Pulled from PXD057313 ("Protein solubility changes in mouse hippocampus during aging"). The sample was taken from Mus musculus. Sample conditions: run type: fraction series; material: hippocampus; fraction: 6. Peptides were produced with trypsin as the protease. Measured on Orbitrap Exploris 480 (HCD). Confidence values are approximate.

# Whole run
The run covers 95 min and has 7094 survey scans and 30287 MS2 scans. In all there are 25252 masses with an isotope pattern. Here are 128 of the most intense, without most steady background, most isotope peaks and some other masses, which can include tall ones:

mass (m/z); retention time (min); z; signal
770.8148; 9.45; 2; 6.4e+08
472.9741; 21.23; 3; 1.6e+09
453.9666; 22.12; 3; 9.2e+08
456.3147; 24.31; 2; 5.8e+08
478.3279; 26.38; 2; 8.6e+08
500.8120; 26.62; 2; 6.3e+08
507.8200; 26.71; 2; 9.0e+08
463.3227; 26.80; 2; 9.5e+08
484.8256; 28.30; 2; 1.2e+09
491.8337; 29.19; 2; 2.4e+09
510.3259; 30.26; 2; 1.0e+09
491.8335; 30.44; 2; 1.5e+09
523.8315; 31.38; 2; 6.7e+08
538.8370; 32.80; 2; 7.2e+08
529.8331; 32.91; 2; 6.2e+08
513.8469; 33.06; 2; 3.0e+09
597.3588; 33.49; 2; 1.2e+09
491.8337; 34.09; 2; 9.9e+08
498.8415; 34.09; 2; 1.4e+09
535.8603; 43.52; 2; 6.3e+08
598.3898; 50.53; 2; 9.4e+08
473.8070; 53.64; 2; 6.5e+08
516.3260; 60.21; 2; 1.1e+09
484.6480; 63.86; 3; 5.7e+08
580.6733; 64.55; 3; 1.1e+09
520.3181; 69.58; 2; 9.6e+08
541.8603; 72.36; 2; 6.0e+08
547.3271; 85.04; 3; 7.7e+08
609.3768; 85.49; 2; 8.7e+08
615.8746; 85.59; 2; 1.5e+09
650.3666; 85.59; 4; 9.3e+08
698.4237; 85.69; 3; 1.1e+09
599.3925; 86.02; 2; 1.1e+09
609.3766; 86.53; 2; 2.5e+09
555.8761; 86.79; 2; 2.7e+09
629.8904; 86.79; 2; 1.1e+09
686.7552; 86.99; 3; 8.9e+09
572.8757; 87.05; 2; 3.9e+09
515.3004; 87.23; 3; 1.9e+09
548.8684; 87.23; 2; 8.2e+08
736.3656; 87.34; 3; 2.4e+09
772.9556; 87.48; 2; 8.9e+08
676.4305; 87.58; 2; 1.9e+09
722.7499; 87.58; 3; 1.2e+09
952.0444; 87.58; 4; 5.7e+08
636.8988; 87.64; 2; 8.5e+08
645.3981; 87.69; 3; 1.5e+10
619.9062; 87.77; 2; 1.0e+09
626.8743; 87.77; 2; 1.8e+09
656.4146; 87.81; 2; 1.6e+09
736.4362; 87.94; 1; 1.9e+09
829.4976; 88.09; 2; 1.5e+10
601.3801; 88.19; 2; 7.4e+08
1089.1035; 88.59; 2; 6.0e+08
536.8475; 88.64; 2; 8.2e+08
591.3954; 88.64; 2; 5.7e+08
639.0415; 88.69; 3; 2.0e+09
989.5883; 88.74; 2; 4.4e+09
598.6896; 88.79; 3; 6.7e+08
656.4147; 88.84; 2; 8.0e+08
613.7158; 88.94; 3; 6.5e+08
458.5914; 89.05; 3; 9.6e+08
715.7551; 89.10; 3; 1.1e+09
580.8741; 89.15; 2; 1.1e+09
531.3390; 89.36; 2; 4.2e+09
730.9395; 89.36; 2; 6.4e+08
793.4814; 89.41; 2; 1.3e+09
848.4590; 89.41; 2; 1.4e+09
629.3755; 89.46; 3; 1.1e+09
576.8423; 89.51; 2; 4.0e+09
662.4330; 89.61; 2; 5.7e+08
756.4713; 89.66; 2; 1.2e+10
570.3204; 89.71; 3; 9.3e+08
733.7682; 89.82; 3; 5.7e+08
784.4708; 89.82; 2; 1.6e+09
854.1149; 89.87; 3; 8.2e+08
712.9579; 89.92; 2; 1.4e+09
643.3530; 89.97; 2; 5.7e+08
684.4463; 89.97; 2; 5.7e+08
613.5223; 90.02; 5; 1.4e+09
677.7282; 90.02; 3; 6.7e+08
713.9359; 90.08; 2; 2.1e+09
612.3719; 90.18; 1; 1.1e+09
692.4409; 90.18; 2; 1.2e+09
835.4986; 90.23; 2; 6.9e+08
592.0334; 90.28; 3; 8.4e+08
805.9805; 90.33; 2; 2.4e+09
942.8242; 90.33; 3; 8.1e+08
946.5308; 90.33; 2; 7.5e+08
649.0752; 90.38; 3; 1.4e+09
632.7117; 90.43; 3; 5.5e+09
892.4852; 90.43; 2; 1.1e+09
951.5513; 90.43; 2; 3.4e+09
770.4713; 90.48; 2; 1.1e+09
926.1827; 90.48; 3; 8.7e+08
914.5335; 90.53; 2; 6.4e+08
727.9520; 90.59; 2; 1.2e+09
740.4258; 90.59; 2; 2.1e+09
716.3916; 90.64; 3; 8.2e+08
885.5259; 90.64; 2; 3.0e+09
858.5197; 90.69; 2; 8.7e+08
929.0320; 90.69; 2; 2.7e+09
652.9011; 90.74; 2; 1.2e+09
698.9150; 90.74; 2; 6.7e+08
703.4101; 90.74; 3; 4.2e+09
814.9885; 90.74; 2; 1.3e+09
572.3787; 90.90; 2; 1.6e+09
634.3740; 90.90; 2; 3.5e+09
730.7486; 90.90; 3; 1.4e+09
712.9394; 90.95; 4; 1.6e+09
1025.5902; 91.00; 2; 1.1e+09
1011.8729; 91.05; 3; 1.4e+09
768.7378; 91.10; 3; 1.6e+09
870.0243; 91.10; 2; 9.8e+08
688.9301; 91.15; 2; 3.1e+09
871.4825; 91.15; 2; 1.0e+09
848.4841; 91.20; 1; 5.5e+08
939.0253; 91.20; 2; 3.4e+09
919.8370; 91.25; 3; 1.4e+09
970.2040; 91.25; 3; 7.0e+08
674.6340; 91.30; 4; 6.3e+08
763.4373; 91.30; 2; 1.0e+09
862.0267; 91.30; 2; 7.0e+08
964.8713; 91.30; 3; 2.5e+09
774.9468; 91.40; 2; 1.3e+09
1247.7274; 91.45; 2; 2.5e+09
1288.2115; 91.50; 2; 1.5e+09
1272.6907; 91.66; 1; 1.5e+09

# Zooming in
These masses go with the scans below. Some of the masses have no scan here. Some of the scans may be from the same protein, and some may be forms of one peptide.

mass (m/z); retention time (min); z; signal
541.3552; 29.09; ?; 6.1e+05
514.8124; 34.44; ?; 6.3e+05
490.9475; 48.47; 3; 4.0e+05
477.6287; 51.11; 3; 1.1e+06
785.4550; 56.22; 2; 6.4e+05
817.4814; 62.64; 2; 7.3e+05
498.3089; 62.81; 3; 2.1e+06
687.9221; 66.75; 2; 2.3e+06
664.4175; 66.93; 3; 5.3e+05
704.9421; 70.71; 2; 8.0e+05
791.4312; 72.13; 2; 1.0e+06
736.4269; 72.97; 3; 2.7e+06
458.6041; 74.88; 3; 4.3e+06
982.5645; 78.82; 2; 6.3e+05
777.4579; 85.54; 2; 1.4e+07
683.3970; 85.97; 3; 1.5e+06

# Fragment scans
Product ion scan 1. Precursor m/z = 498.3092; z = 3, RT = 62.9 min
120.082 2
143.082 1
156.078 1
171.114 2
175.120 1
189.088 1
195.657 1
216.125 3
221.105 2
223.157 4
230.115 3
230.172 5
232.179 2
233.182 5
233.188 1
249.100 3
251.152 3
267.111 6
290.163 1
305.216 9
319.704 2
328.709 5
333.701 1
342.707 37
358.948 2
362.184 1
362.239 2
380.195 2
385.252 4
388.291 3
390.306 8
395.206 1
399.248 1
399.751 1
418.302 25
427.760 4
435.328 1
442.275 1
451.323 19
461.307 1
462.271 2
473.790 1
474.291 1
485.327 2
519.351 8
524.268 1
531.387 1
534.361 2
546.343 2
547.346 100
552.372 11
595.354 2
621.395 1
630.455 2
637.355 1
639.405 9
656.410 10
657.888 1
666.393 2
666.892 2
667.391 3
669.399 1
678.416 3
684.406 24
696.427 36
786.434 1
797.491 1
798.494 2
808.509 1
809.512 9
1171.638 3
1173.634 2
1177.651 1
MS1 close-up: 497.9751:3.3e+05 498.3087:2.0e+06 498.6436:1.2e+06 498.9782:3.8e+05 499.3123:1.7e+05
Top hit: [TMTpro]-IEHLGSTK[TMTpro]
Estimated probability: 0.99
From: Tensin-2 (Tns2, Q8CGB6)
Ions assigned: 171.114 is internal-LG; 189.088 is internal-ST; 223.157 is internal-HL-CO; 249.100 is internal-EH-H2O; 251.152 is internal-HL; 267.111 is internal-EH; 305.216 is cleaved tag; 333.701 is b3-H2O^2+; 342.707 is b3^2+; 362.184 is internal-EHL-H2O; 380.195 is internal-EHL; 390.306 is a1; 395.206 is internal-HLGS; 399.248 is b4^2+; 418.302 is b1; 427.760 is b5^2+; 451.323 is y1; 462.271 is b6-H2O^2+; 473.790 is y6^2+; 474.291 is y6^2+ isotope; 519.351 is a2; 534.361 is y2-H2O; 547.346 is b2; 552.372 is y2; 621.395 is y3-H2O; 639.405 is y3; 656.410 is a3; 666.393 is b3-H2O; 678.416 is y4-H2O; 684.406 is b3; 696.427 is y4; 797.491 is b4; 809.512 is y5

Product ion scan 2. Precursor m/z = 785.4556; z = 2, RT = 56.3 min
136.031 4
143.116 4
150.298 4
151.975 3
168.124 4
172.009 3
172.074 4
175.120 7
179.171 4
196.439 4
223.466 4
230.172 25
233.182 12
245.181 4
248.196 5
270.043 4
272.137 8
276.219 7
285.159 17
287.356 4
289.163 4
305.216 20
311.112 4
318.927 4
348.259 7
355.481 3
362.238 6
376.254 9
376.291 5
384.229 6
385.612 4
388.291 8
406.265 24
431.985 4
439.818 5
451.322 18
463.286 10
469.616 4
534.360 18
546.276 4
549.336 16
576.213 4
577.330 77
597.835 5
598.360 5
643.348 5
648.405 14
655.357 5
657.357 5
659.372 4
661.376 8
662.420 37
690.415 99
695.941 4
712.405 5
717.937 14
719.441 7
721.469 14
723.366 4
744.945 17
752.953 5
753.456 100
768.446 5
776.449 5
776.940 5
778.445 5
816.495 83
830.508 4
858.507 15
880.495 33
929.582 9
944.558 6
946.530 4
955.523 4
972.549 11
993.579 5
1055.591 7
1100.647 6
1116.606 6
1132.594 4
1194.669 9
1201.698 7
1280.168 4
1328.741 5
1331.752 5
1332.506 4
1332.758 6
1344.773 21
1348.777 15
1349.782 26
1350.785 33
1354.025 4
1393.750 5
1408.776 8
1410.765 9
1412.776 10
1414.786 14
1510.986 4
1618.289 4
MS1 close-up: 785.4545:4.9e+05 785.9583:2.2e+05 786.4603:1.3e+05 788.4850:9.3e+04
Top hit: [TMTpro]-TGNLPANM[Oxidation]K[TMTpro]
Estimated probability: 0.99
From: Receptor-type tyrosine-protein phosphatase epsilon (Ptpre, P49446) (or a close relative)
Ions assigned: 285.159 is internal-GNL; 305.216 is cleaved tag; 406.265 is b1; 451.322 is y1; 463.286 is b2; 534.360 is y2-CH4SO; 549.336 is a3; 577.330 is b3; 598.360 is y2; 648.405 is y3-CH4SO; 662.420 is a4; 690.415 is b4; 712.405 is y3; 719.441 is y4-CH4SO; 753.456 is parent-CH4SO^2+; 776.449 is parent-H2O^2+; 776.940 is parent-NH3^2+; 816.495 is y5-CH4SO; 830.508 is a6; 858.507 is b6; 880.495 is y5; 929.582 is y6-CH4SO; 944.558 is a7; 955.523 is b7-NH3; 972.549 is b7; 993.579 is y6; 1055.591 is b8-CH4SO; 1100.647 is y8-CH4SO

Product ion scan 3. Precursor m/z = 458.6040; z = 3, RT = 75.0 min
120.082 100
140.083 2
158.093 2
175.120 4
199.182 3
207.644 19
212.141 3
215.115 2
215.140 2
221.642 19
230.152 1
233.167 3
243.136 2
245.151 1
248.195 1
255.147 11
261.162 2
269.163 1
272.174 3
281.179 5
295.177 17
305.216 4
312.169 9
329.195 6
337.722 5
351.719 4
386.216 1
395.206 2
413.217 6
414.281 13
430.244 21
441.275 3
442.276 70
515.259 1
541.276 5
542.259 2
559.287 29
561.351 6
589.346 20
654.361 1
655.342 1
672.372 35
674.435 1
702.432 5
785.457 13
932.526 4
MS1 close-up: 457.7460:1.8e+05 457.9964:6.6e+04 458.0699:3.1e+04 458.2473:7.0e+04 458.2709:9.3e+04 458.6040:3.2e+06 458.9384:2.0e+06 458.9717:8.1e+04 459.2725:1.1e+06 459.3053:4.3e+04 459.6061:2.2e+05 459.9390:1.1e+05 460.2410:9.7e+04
Top hit: [TMTpro]-HFLIETGPR
Estimated probability: 0.99
From: Tensin-1 (Tns1, E9Q0S6)
Ions assigned: 120.082 is imm. F; 158.093 is y1-NH3; 175.120 is y1; 215.140 is internal-IE-CO; 221.642 is b1^2+; 233.167 is internal-FL-CO; 243.136 is internal-IE; 255.147 is y2-NH3; 261.162 is internal-FL; 272.174 is y2; 295.177 is b2^2+; 305.216 is cleaved tag; 312.169 is y3-NH3; 329.195 is y3; 351.719 is b3^2+; 413.217 is y4-NH3; 414.281 is a1; 430.244 is y4; 442.276 is b1; 541.276 is y5-H2O; 542.259 is y5-NH3; 559.287 is y5; 561.351 is a2; 589.346 is b2; 654.361 is y6-H2O; 655.342 is y6-NH3; 672.372 is y6; 674.435 is a3; 702.432 is b3; 785.457 is y7; 932.526 is y8

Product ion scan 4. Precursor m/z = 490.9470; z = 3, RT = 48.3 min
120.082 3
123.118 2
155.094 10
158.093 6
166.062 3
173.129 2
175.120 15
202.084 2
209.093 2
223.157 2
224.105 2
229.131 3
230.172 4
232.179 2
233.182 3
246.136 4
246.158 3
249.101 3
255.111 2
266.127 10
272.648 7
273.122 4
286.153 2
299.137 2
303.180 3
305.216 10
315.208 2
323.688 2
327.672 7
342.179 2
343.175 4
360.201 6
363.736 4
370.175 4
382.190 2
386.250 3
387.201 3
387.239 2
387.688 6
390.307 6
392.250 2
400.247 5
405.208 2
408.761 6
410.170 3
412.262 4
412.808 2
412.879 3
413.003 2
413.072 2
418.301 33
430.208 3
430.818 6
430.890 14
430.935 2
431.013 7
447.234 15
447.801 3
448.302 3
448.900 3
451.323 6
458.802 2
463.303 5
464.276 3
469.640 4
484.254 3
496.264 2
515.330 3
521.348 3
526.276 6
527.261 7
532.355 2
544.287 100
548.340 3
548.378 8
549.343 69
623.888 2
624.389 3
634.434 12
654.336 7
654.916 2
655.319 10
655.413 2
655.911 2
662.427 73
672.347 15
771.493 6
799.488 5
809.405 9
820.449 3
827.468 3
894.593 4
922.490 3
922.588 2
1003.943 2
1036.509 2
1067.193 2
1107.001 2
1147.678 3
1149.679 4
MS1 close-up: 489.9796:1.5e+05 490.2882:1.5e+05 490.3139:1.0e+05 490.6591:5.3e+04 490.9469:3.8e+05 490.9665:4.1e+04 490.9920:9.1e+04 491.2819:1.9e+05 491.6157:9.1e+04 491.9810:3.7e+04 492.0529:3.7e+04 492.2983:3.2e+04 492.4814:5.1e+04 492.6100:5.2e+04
Top hit: [TMTpro]-IMIHQPSGGAR
Estimated probability: 0.99
From: ATP-dependent Clp protease proteolytic subunit, mitochondrial (Clpp, O88696)
Ions assigned: 158.093 is y1-NH3; 175.120 is y1; 202.084 is internal-SGG; 229.131 is y2-NH3; 246.158 is y2; 266.127 is internal-HQ; 272.648 is y6^2+; 273.122 is internal-SGGA; 286.153 is y3-NH3; 299.137 is internal-PSGG; 303.180 is y3; 305.216 is cleaved tag; 327.672 is y7-H2O^2+; 343.175 is y4-NH3; 360.201 is y4; 370.175 is internal-QPSG; 390.307 is a1; 400.247 is b4^2+; 405.208 is y8^2+; 418.301 is b1; 430.208 is y5-NH3; 447.234 is y5; 464.276 is b5^2+; 521.348 is a2; 526.276 is y6-H2O; 544.287 is y6; 549.343 is b2; 634.434 is a3; 654.336 is y7-H2O; 655.319 is y7-NH3; 662.427 is b3; 672.347 is y7; 771.493 is a4; 799.488 is b4; 809.405 is y8; 922.490 is y9; 1036.509 is y10-NH3

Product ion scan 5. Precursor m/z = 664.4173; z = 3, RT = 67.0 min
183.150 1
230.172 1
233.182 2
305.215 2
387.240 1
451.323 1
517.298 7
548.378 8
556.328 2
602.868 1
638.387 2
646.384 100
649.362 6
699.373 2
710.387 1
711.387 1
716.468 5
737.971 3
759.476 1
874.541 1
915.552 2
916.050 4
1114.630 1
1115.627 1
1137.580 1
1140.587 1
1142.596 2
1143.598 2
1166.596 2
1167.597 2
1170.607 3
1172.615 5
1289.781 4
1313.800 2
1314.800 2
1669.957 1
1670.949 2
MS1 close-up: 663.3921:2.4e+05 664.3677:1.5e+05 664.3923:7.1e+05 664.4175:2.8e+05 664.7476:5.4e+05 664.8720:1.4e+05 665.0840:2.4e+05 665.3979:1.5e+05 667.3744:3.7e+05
Top hit: [TMTpro]-PDPAK[TMTpro]SAPAPK[TMTpro]
Estimated probability: 0.90
From: Histone H2B type 2-B (H2bc18, Q64525)
Ions assigned: 305.215 is cleaved tag; 451.323 is y1; 517.298 is b2; 548.378 is y2; 602.868 is b6^2+; 638.387 is b7^2+; 716.468 is y4; 737.971 is y9^2+; 874.541 is y6

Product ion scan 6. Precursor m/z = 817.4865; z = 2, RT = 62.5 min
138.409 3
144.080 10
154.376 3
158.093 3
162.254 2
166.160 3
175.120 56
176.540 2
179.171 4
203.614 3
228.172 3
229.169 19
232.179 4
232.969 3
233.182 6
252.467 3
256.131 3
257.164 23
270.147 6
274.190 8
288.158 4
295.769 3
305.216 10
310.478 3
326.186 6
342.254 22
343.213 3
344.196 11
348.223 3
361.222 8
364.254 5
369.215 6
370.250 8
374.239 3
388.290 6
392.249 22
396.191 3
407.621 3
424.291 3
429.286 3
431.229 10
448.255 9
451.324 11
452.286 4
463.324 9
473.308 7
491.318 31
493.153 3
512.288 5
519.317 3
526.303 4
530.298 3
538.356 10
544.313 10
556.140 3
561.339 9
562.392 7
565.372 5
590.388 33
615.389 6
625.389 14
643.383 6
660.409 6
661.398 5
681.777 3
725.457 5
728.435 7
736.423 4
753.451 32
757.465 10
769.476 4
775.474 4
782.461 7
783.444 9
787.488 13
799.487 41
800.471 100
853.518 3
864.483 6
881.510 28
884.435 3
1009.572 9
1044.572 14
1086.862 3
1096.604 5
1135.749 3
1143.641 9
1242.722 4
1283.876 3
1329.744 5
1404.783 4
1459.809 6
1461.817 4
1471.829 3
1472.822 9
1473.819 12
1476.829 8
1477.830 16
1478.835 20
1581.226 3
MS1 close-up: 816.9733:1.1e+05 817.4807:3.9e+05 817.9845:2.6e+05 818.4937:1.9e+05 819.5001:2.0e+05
Top hit: [TMTpro]-SVVYQQSSK[TMTpro]
Estimated probability: 0.90
From: Ubiquitin carboxyl-terminal hydrolase 10 (Usp10, P52479)
Ions assigned: 305.216 is cleaved tag; 364.254 is a1; 392.249 is b1; 451.324 is y1; 463.324 is a2; 473.308 is b2-H2O; 491.318 is b2; 538.356 is y2; 562.392 is a3; 590.388 is b3; 625.389 is y3; 725.457 is a4; 736.423 is y4-NH3; 753.451 is b4; 853.518 is a5; 864.483 is b5-NH3; 881.510 is b5; 1009.572 is b6; 1044.572 is y6; 1096.604 is b7; 1143.641 is y7

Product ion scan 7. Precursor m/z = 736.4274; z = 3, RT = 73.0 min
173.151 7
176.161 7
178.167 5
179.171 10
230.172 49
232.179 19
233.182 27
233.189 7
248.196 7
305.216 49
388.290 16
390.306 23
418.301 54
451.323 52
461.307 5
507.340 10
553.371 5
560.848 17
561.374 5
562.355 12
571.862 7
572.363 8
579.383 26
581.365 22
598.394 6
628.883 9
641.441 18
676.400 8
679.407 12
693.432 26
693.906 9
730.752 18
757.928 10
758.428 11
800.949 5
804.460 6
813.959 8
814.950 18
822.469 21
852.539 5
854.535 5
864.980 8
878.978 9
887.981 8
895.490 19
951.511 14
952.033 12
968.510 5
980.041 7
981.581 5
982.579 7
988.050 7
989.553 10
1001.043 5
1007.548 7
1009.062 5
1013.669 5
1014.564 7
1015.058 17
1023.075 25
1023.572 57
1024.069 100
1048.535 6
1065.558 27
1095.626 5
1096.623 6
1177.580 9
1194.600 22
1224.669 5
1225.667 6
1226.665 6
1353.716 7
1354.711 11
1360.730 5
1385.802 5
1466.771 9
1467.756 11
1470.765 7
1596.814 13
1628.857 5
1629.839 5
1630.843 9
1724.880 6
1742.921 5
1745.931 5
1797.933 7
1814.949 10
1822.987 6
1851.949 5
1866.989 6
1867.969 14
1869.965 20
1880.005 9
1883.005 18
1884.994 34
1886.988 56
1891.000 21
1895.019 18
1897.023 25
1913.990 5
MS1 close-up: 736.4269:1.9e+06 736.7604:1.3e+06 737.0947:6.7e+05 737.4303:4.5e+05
Top hit: [TMTpro]-LYK[TMTpro]ENEENQK[TMTpro]
Estimated probability: 0.99
From: E3 ubiquitin-protein ligase RNF34 (Rnf34, Q99KR6)
Ions assigned: 305.216 is cleaved tag; 390.306 is a1; 418.301 is b1; 451.323 is y1; 507.340 is b3^2+; 553.371 is a2; 561.374 is y2-H2O; 562.355 is y2-NH3; 571.862 is b4^2+; 572.363 is b4^2+ isotope; 579.383 is y2; 581.365 is b2; 628.883 is b5^2+; 676.400 is y3-NH3; 693.432 is y3; 730.752 is parent-NH3^3+; 757.928 is b7^2+; 758.428 is b7^2+ isotope; 804.460 is y4-H2O; 813.959 is y8^2+; 814.950 is b8^2+; 822.469 is y4; 878.978 is b9^2+; 895.490 is y9^2+; 951.511 is y5; 1013.669 is b3; 1048.535 is y6-NH3; 1065.558 is y6; 1177.580 is y7-NH3; 1194.600 is y7; 1385.802 is b6

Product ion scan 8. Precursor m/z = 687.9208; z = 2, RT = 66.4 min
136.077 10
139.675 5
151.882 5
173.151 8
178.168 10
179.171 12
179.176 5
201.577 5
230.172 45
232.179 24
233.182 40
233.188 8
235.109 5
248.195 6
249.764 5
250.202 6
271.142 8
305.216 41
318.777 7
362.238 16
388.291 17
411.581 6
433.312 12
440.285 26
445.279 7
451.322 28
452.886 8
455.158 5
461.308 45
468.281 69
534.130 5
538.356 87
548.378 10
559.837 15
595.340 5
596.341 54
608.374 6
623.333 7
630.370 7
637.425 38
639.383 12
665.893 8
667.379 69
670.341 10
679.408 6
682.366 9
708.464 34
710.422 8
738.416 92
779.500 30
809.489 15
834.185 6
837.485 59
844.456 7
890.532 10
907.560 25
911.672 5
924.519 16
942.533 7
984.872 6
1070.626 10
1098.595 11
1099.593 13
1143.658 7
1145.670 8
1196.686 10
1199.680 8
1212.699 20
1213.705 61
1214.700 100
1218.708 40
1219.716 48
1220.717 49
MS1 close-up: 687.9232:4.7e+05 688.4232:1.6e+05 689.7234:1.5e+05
Top hit: [TMTpro]-YQAAVSK[TMTpro]
Estimated probability: 0.99
From: LIM domain and actin-binding protein 1 (Lima1, Q9ERG0)
Ions assigned: 136.077 is imm. Y; 271.142 is internal-QAA; 305.216 is cleaved tag; 433.312 is y1-H2O; 440.285 is a1; 445.279 is y6-H2O^2+; 451.322 is y1; 468.281 is b1; 538.356 is y2; 596.341 is b2; 637.425 is y3; 639.383 is a3; 667.379 is b3; 679.408 is parent-NH3^2+; 708.464 is y4; 710.422 is a4; 738.416 is b4; 779.500 is y5; 809.489 is a5; 837.485 is b5; 890.532 is y6-NH3; 907.560 is y6; 924.519 is b6

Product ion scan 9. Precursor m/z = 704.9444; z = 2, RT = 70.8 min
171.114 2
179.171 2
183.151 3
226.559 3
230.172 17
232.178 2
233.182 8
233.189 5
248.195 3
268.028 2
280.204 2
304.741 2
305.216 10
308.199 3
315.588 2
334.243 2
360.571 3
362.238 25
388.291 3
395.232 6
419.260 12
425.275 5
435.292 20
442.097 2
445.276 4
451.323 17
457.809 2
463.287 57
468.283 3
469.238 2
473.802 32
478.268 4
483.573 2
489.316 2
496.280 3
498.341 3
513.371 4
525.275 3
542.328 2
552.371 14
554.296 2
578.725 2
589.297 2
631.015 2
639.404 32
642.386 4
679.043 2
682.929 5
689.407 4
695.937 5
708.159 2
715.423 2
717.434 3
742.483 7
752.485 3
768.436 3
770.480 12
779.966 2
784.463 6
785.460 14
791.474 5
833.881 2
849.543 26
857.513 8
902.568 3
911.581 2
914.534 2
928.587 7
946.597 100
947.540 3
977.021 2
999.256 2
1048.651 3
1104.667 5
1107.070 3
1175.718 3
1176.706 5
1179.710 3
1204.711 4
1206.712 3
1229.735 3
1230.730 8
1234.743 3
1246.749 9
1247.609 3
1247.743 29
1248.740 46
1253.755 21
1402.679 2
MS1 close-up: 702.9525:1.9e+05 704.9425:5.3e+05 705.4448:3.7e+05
Top hit: [TMTpro]-GTPPLSTK[TMTpro]
Estimated probability: 0.99
From: Protocadherin gamma A6 (Pcdhga6, Q91XY2)
Ions assigned: 305.216 is cleaved tag; 308.199 is internal-PPL; 334.243 is a1; 362.238 is b1; 395.232 is internal-PPLS; 425.275 is y5^2+; 435.292 is a2; 445.276 is b2-H2O; 451.323 is y1; 463.287 is b2; 473.802 is y6^2+; 496.280 is internal-PPLST; 542.328 is b3-H2O; 552.371 is y2; 639.404 is y3; 695.937 is parent-H2O^2+; 742.483 is a5; 752.485 is y4; 770.480 is b5; 849.543 is y5; 857.513 is b6; 928.587 is y6-H2O; 946.597 is y6

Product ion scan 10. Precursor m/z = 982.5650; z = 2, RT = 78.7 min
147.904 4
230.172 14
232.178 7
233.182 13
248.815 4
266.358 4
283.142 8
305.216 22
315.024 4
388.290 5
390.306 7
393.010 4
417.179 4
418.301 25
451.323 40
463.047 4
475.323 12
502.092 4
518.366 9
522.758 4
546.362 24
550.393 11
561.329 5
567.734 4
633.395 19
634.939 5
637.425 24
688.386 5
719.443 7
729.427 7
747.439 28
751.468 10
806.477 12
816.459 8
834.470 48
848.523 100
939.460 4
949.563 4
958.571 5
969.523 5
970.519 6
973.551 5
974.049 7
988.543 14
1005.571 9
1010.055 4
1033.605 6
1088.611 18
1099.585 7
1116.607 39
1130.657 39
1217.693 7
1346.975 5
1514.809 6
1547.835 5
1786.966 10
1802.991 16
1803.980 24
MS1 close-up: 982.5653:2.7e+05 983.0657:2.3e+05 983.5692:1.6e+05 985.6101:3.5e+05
Top hit: [TMTpro]-LGASNSPGQPNSVK[TMTpro]
Estimated probability: 0.99
From: RNA-binding protein 25 (Rbm25, B2RY56)
Ions assigned: 283.142 is internal-PGQ; 305.216 is cleaved tag; 390.306 is a1; 418.301 is b1; 451.323 is y1; 475.323 is b2; 518.366 is a3; 546.362 is b3; 550.393 is y2; 633.395 is b4; 637.425 is y3; 719.443 is a5; 729.427 is b5-H2O; 747.439 is b5; 751.468 is y4; 806.477 is a6; 816.459 is b6-H2O; 834.470 is b6; 848.523 is y5; 958.571 is y6-H2O; 973.551 is parent-H2O^2+; 974.049 is parent-NH3^2+; 988.543 is b8; 1033.605 is y7; 1088.611 is a9; 1099.585 is b9-NH3; 1116.607 is b9; 1130.657 is y8; 1217.693 is y9

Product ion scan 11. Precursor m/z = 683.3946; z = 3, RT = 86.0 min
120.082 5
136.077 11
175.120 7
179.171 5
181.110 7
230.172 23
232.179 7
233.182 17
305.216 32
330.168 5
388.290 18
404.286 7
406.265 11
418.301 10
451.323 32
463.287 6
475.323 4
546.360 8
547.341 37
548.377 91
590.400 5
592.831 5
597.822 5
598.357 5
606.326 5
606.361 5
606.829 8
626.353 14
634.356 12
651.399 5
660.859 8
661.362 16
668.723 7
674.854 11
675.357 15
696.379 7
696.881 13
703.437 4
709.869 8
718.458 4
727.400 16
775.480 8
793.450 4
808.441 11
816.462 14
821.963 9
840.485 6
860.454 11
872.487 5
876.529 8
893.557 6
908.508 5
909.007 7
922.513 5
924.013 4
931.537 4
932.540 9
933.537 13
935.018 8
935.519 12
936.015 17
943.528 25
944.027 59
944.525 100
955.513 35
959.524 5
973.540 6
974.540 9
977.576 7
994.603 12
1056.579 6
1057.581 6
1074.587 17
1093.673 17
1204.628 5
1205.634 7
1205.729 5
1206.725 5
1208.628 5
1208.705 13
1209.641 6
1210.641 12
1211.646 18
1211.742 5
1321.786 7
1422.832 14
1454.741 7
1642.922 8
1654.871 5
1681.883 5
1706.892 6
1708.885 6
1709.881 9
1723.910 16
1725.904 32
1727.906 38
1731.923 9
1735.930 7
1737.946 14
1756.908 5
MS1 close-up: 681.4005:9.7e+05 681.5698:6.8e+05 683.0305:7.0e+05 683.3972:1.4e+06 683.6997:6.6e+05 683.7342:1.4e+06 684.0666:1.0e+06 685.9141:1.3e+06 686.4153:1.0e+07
Top hit: [TMTpro]-TGYTLDVTTGQRK[TMTpro]
Estimated probability: 0.99
From: Heterogeneous nuclear ribonucleoprotein Q (Syncrip, Q7TMK9)
Ions assigned: 136.077 is imm. Y; 305.216 is cleaved tag; 330.168 is internal-TLD; 406.265 is b1; 451.323 is y1; 463.287 is b2; 547.341 is y7^2+; 590.400 is y2-NH3; 598.357 is a3; 626.353 is b3; 718.458 is y3-NH3; 727.400 is b4; 775.480 is y4-NH3; 793.450 is y11^2+; 821.963 is y12^2+; 840.485 is b5; 876.529 is y5-NH3; 893.557 is y5; 955.513 is b6; 977.576 is y6-NH3; 994.603 is y6; 1093.673 is y7; 1208.705 is y8; 1321.786 is y9; 1422.832 is y10; 1642.922 is y12

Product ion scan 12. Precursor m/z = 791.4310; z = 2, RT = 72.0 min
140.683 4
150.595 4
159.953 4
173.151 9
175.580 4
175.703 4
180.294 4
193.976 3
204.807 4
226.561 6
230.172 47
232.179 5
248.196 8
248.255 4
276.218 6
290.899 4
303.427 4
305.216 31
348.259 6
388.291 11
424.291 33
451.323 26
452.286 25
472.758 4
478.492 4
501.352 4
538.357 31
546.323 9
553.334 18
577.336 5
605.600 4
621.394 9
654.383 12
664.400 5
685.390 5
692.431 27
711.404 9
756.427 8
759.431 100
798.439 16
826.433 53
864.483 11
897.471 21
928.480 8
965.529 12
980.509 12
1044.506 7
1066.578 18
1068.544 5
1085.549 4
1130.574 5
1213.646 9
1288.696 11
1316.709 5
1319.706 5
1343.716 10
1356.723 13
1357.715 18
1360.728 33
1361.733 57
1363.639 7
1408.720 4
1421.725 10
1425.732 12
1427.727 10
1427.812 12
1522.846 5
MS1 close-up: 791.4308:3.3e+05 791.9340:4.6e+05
Top hit: [TMTpro]-FTTGDAM[Oxidation]SK[TMTpro]
Estimated probability: 0.99
From: Coactosin-like protein (Cotl1, Q9CQI6)
Ions assigned: 305.216 is cleaved tag; 424.291 is a1; 451.323 is y1; 452.286 is b1; 538.357 is y2; 553.334 is b2; 621.394 is y3-CH4SO; 654.383 is b3; 685.390 is y3; 692.431 is y4-CH4SO; 711.404 is b4; 756.427 is y4; 759.431 is parent-CH4SO^2+; 798.439 is a5; 826.433 is b5; 864.483 is y6-CH4SO; 897.471 is b6; 928.480 is y6; 965.529 is y7-CH4SO; 980.509 is b7-CH4SO; 1044.506 is b7; 1066.578 is y8-CH4SO; 1130.574 is y8

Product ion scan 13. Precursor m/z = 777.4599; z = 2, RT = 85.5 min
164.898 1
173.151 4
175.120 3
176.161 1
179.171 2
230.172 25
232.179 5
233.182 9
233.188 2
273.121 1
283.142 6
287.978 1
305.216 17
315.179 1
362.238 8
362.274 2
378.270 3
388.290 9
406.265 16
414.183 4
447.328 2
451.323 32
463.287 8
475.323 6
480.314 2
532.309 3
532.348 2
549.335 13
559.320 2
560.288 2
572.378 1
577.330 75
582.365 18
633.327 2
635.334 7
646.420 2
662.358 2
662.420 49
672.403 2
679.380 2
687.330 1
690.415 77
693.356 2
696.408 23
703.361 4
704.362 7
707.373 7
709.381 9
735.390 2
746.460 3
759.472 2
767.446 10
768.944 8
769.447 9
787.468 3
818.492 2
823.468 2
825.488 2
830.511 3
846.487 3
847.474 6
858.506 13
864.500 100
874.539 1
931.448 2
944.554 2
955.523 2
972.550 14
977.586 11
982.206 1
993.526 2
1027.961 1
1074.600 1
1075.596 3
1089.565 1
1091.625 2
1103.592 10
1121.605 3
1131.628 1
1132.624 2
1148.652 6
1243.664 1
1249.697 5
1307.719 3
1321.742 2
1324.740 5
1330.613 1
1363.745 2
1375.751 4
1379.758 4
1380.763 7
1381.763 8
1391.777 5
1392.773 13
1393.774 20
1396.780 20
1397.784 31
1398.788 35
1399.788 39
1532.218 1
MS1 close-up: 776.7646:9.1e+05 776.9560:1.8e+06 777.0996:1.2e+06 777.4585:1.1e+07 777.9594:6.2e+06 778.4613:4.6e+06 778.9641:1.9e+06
Relative to scan 2, this peptide measures about 15.99 Da lighter. Shared peaks include that scan's b1, b2, b3, b4, b6, b7 and y1. Shifted by that mass: that scan's y2 to 582.365, y3 to 696.408, y5 to 864.500, y6 to 977.586.
Top hit: [TMTpro]-TGNLPANMK[TMTpro]
Estimated probability: 0.99
From: Receptor-type tyrosine-protein phosphatase epsilon (Ptpre, P49446) (or a close relative)
Ions assigned: 283.142 is internal-PAN; 305.216 is cleaved tag; 378.270 is a1; 406.265 is b1; 414.183 is internal-PANM; 451.323 is y1; 463.287 is b2; 549.335 is a3; 559.320 is b3-H2O; 577.330 is b3; 582.365 is y2; 662.420 is a4; 672.403 is b4-H2O; 679.380 is y3-NH3; 690.415 is b4; 696.408 is y3; 759.472 is a5; 767.446 is y4; 768.944 is parent-NH3^2+; 769.447 is parent-NH3^2+ isotope; 787.468 is b5; 830.511 is a6; 847.474 is y5-NH3; 858.506 is b6; 864.500 is y5; 944.554 is a7; 955.523 is b7-NH3; 972.550 is b7; 977.586 is y6; 1074.600 is y7-NH3; 1075.596 is a8; 1091.625 is y7; 1103.592 is b8; 1131.628 is y8-NH3; 1132.624 is y8-NH3 isotope; 1148.652 is y8

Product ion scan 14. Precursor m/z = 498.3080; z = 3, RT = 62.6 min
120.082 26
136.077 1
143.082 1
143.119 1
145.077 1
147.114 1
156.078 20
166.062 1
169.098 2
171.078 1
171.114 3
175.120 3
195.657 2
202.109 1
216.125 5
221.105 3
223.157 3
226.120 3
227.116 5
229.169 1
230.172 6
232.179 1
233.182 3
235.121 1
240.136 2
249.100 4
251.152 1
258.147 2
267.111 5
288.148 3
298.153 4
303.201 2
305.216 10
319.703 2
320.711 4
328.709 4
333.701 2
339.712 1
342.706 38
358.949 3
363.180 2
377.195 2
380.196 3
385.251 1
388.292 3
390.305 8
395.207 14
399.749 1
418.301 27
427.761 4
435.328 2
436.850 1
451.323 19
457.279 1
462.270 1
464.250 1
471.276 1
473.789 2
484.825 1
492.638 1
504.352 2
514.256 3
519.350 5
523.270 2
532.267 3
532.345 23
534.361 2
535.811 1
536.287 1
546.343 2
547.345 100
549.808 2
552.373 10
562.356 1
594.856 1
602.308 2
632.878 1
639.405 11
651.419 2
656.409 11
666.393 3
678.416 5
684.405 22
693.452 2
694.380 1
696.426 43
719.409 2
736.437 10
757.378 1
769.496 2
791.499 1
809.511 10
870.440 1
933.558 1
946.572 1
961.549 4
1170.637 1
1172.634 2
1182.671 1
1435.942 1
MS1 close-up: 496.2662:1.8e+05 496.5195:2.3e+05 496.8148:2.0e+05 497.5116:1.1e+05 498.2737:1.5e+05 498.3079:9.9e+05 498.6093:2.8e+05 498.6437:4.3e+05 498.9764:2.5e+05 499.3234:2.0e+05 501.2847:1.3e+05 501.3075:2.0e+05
Same precursor as scan 1 and at about the same time. The peaks in common include scan 1's b3^2+, b5^2+, y1, y2, y3, y4, y5 and y6^2+.
Top hit: [TMTpro]-IEHLGSTK[TMTpro]
Estimated probability: 0.99
From: Tensin-2 (Tns2, Q8CGB6)
Ions assigned: 143.119 is internal-LG-CO; 171.114 is internal-LG; 223.157 is internal-HL-CO; 240.136 is internal-LGS-H2O; 249.100 is internal-EH-H2O; 251.152 is internal-HL; 258.147 is internal-LGS; 267.111 is internal-EH; 305.216 is cleaved tag; 333.701 is b3-H2O^2+; 339.712 is y4-H2O^2+; 342.706 is b3^2+; 380.196 is internal-EHL; 390.305 is a1; 395.207 is internal-HLGS; 418.301 is b1; 427.761 is b5^2+; 451.323 is y1; 462.270 is b6-H2O^2+; 471.276 is b6^2+; 473.789 is y6^2+; 492.638 is parent-NH3^3+; 519.350 is a2; 534.361 is y2-H2O; 547.345 is b2; 552.373 is y2; 639.405 is y3; 656.409 is a3; 666.393 is b3-H2O; 678.416 is y4-H2O; 684.405 is b3; 696.426 is y4; 791.499 is y5-H2O; 809.511 is y5; 946.572 is y6

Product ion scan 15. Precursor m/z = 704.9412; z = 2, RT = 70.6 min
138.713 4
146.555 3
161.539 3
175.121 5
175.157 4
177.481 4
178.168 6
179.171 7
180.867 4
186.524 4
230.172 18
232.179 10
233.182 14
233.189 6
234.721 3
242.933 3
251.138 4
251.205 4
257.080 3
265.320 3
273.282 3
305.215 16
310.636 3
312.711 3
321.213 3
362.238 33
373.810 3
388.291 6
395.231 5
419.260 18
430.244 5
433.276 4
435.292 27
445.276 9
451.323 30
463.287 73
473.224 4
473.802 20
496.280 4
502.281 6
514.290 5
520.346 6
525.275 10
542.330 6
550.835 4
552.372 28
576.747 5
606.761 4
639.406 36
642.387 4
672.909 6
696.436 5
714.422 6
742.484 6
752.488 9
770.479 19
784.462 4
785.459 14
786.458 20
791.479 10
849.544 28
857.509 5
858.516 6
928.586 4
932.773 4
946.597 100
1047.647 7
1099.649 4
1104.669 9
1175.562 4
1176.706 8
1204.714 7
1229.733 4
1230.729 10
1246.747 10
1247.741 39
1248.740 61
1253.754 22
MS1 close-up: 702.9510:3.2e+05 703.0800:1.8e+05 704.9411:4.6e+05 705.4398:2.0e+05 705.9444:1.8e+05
The same precursor as scan 9 and at about the same time. Shared peaks include scan 9's b6, y1, y2, y3, y4, y5, y6 and y6^2+.
Top hit: [TMTpro]-GTPPLSTK[TMTpro]
Estimated probability: 0.99
From: Protocadherin gamma A6 (Pcdhga6, Q91XY2)
Ions assigned: 305.215 is cleaved tag; 362.238 is b1; 395.231 is internal-PPLS; 435.292 is a2; 445.276 is b2-H2O; 451.323 is y1; 463.287 is b2; 473.802 is y6^2+; 496.280 is internal-PPLST; 542.330 is b3-H2O; 552.372 is y2; 639.406 is y3; 742.484 is a5; 752.488 is y4; 770.479 is b5; 849.544 is y5; 857.509 is b6; 928.586 is y6-H2O; 946.597 is y6; 1047.647 is y7

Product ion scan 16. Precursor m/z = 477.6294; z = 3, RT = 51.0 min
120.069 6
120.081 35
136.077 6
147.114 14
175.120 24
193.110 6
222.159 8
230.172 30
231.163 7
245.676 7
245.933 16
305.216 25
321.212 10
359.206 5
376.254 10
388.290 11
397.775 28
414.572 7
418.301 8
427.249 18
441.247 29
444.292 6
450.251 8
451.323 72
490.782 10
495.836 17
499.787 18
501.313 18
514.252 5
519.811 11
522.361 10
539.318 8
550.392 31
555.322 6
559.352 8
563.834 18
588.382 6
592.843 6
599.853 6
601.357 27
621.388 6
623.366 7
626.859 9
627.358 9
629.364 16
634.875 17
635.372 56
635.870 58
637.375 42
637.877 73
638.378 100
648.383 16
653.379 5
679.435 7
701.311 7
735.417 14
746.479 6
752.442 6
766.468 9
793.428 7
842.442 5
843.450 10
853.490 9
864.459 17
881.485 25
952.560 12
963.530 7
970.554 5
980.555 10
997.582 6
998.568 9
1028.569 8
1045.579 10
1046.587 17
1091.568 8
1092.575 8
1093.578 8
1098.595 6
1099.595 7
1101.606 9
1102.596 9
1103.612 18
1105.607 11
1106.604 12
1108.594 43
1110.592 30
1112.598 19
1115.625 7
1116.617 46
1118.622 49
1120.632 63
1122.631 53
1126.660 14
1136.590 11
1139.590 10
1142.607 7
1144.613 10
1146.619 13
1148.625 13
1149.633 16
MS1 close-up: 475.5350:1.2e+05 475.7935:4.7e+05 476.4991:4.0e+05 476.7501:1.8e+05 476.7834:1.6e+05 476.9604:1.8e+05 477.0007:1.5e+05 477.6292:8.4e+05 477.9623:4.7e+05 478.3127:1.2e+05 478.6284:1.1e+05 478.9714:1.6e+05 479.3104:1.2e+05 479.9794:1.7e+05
Top hit: [TMTpro]-RGFSEVK[TMTpro]
Estimated probability: 0.95
From: Threonine--tRNA ligase, mitochondrial (Tars2, Q3UQ84)
Ions assigned: 120.081 is imm. F; 231.163 is b1^2+; 305.216 is cleaved tag; 441.247 is b5^2+; 451.323 is y1; 490.782 is b6^2+; 501.313 is b2-NH3; 550.392 is y2; 648.383 is b3-NH3; 679.435 is y3; 735.417 is b4-NH3; 752.442 is b4; 766.468 is y4; 853.490 is a5; 864.459 is b5-NH3; 881.485 is b5; 952.560 is a6; 963.530 is b6-NH3; 970.554 is y6; 980.555 is b6

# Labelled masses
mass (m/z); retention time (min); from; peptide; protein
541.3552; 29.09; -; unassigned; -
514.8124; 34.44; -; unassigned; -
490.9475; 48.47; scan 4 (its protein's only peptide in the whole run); [TMTpro]-IMIHQPSGGAR; Clpp (rests on one peptide)
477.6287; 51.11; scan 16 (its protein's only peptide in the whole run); [TMTpro]-RGFSEVK[TMTpro]; Tars2 (rests on one peptide)
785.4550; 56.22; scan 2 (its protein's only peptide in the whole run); [TMTpro]-TGNLPANM[Oxidation]K[TMTpro]; Ptpre (or a close relative) (rests on one peptide)
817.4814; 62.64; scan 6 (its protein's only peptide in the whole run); [TMTpro]-SVVYQQSSK[TMTpro]; Usp10 (rests on one peptide)
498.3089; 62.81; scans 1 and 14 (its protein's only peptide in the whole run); [TMTpro]-IEHLGSTK[TMTpro]; Tns2 (rests on one peptide)
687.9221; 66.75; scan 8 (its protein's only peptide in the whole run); [TMTpro]-YQAAVSK[TMTpro]; Lima1 (rests on one peptide)
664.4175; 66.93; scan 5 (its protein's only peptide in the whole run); [TMTpro]-PDPAK[TMTpro]SAPAPK[TMTpro]; H2bc18 (rests on one peptide)
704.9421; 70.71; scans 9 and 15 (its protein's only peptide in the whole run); [TMTpro]-GTPPLSTK[TMTpro]; Pcdhga6 (rests on one peptide)
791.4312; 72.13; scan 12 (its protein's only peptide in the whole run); [TMTpro]-FTTGDAM[Oxidation]SK[TMTpro]; Cotl1 (rests on one peptide)
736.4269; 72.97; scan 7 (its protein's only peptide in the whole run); [TMTpro]-LYK[TMTpro]ENEENQK[TMTpro]; Rnf34 (rests on one peptide)
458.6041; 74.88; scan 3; [TMTpro]-HFLIETGPR; Tns1
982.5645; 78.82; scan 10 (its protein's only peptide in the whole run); [TMTpro]-LGASNSPGQPNSVK[TMTpro]; Rbm25 (rests on one peptide)
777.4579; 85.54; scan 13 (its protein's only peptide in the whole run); [TMTpro]-TGNLPANMK[TMTpro]; Ptpre (or a close relative) (rests on one peptide)
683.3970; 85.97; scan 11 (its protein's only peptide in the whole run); [TMTpro]-TGYTLDVTTGQRK[TMTpro]; Syncrip (rests on one peptide)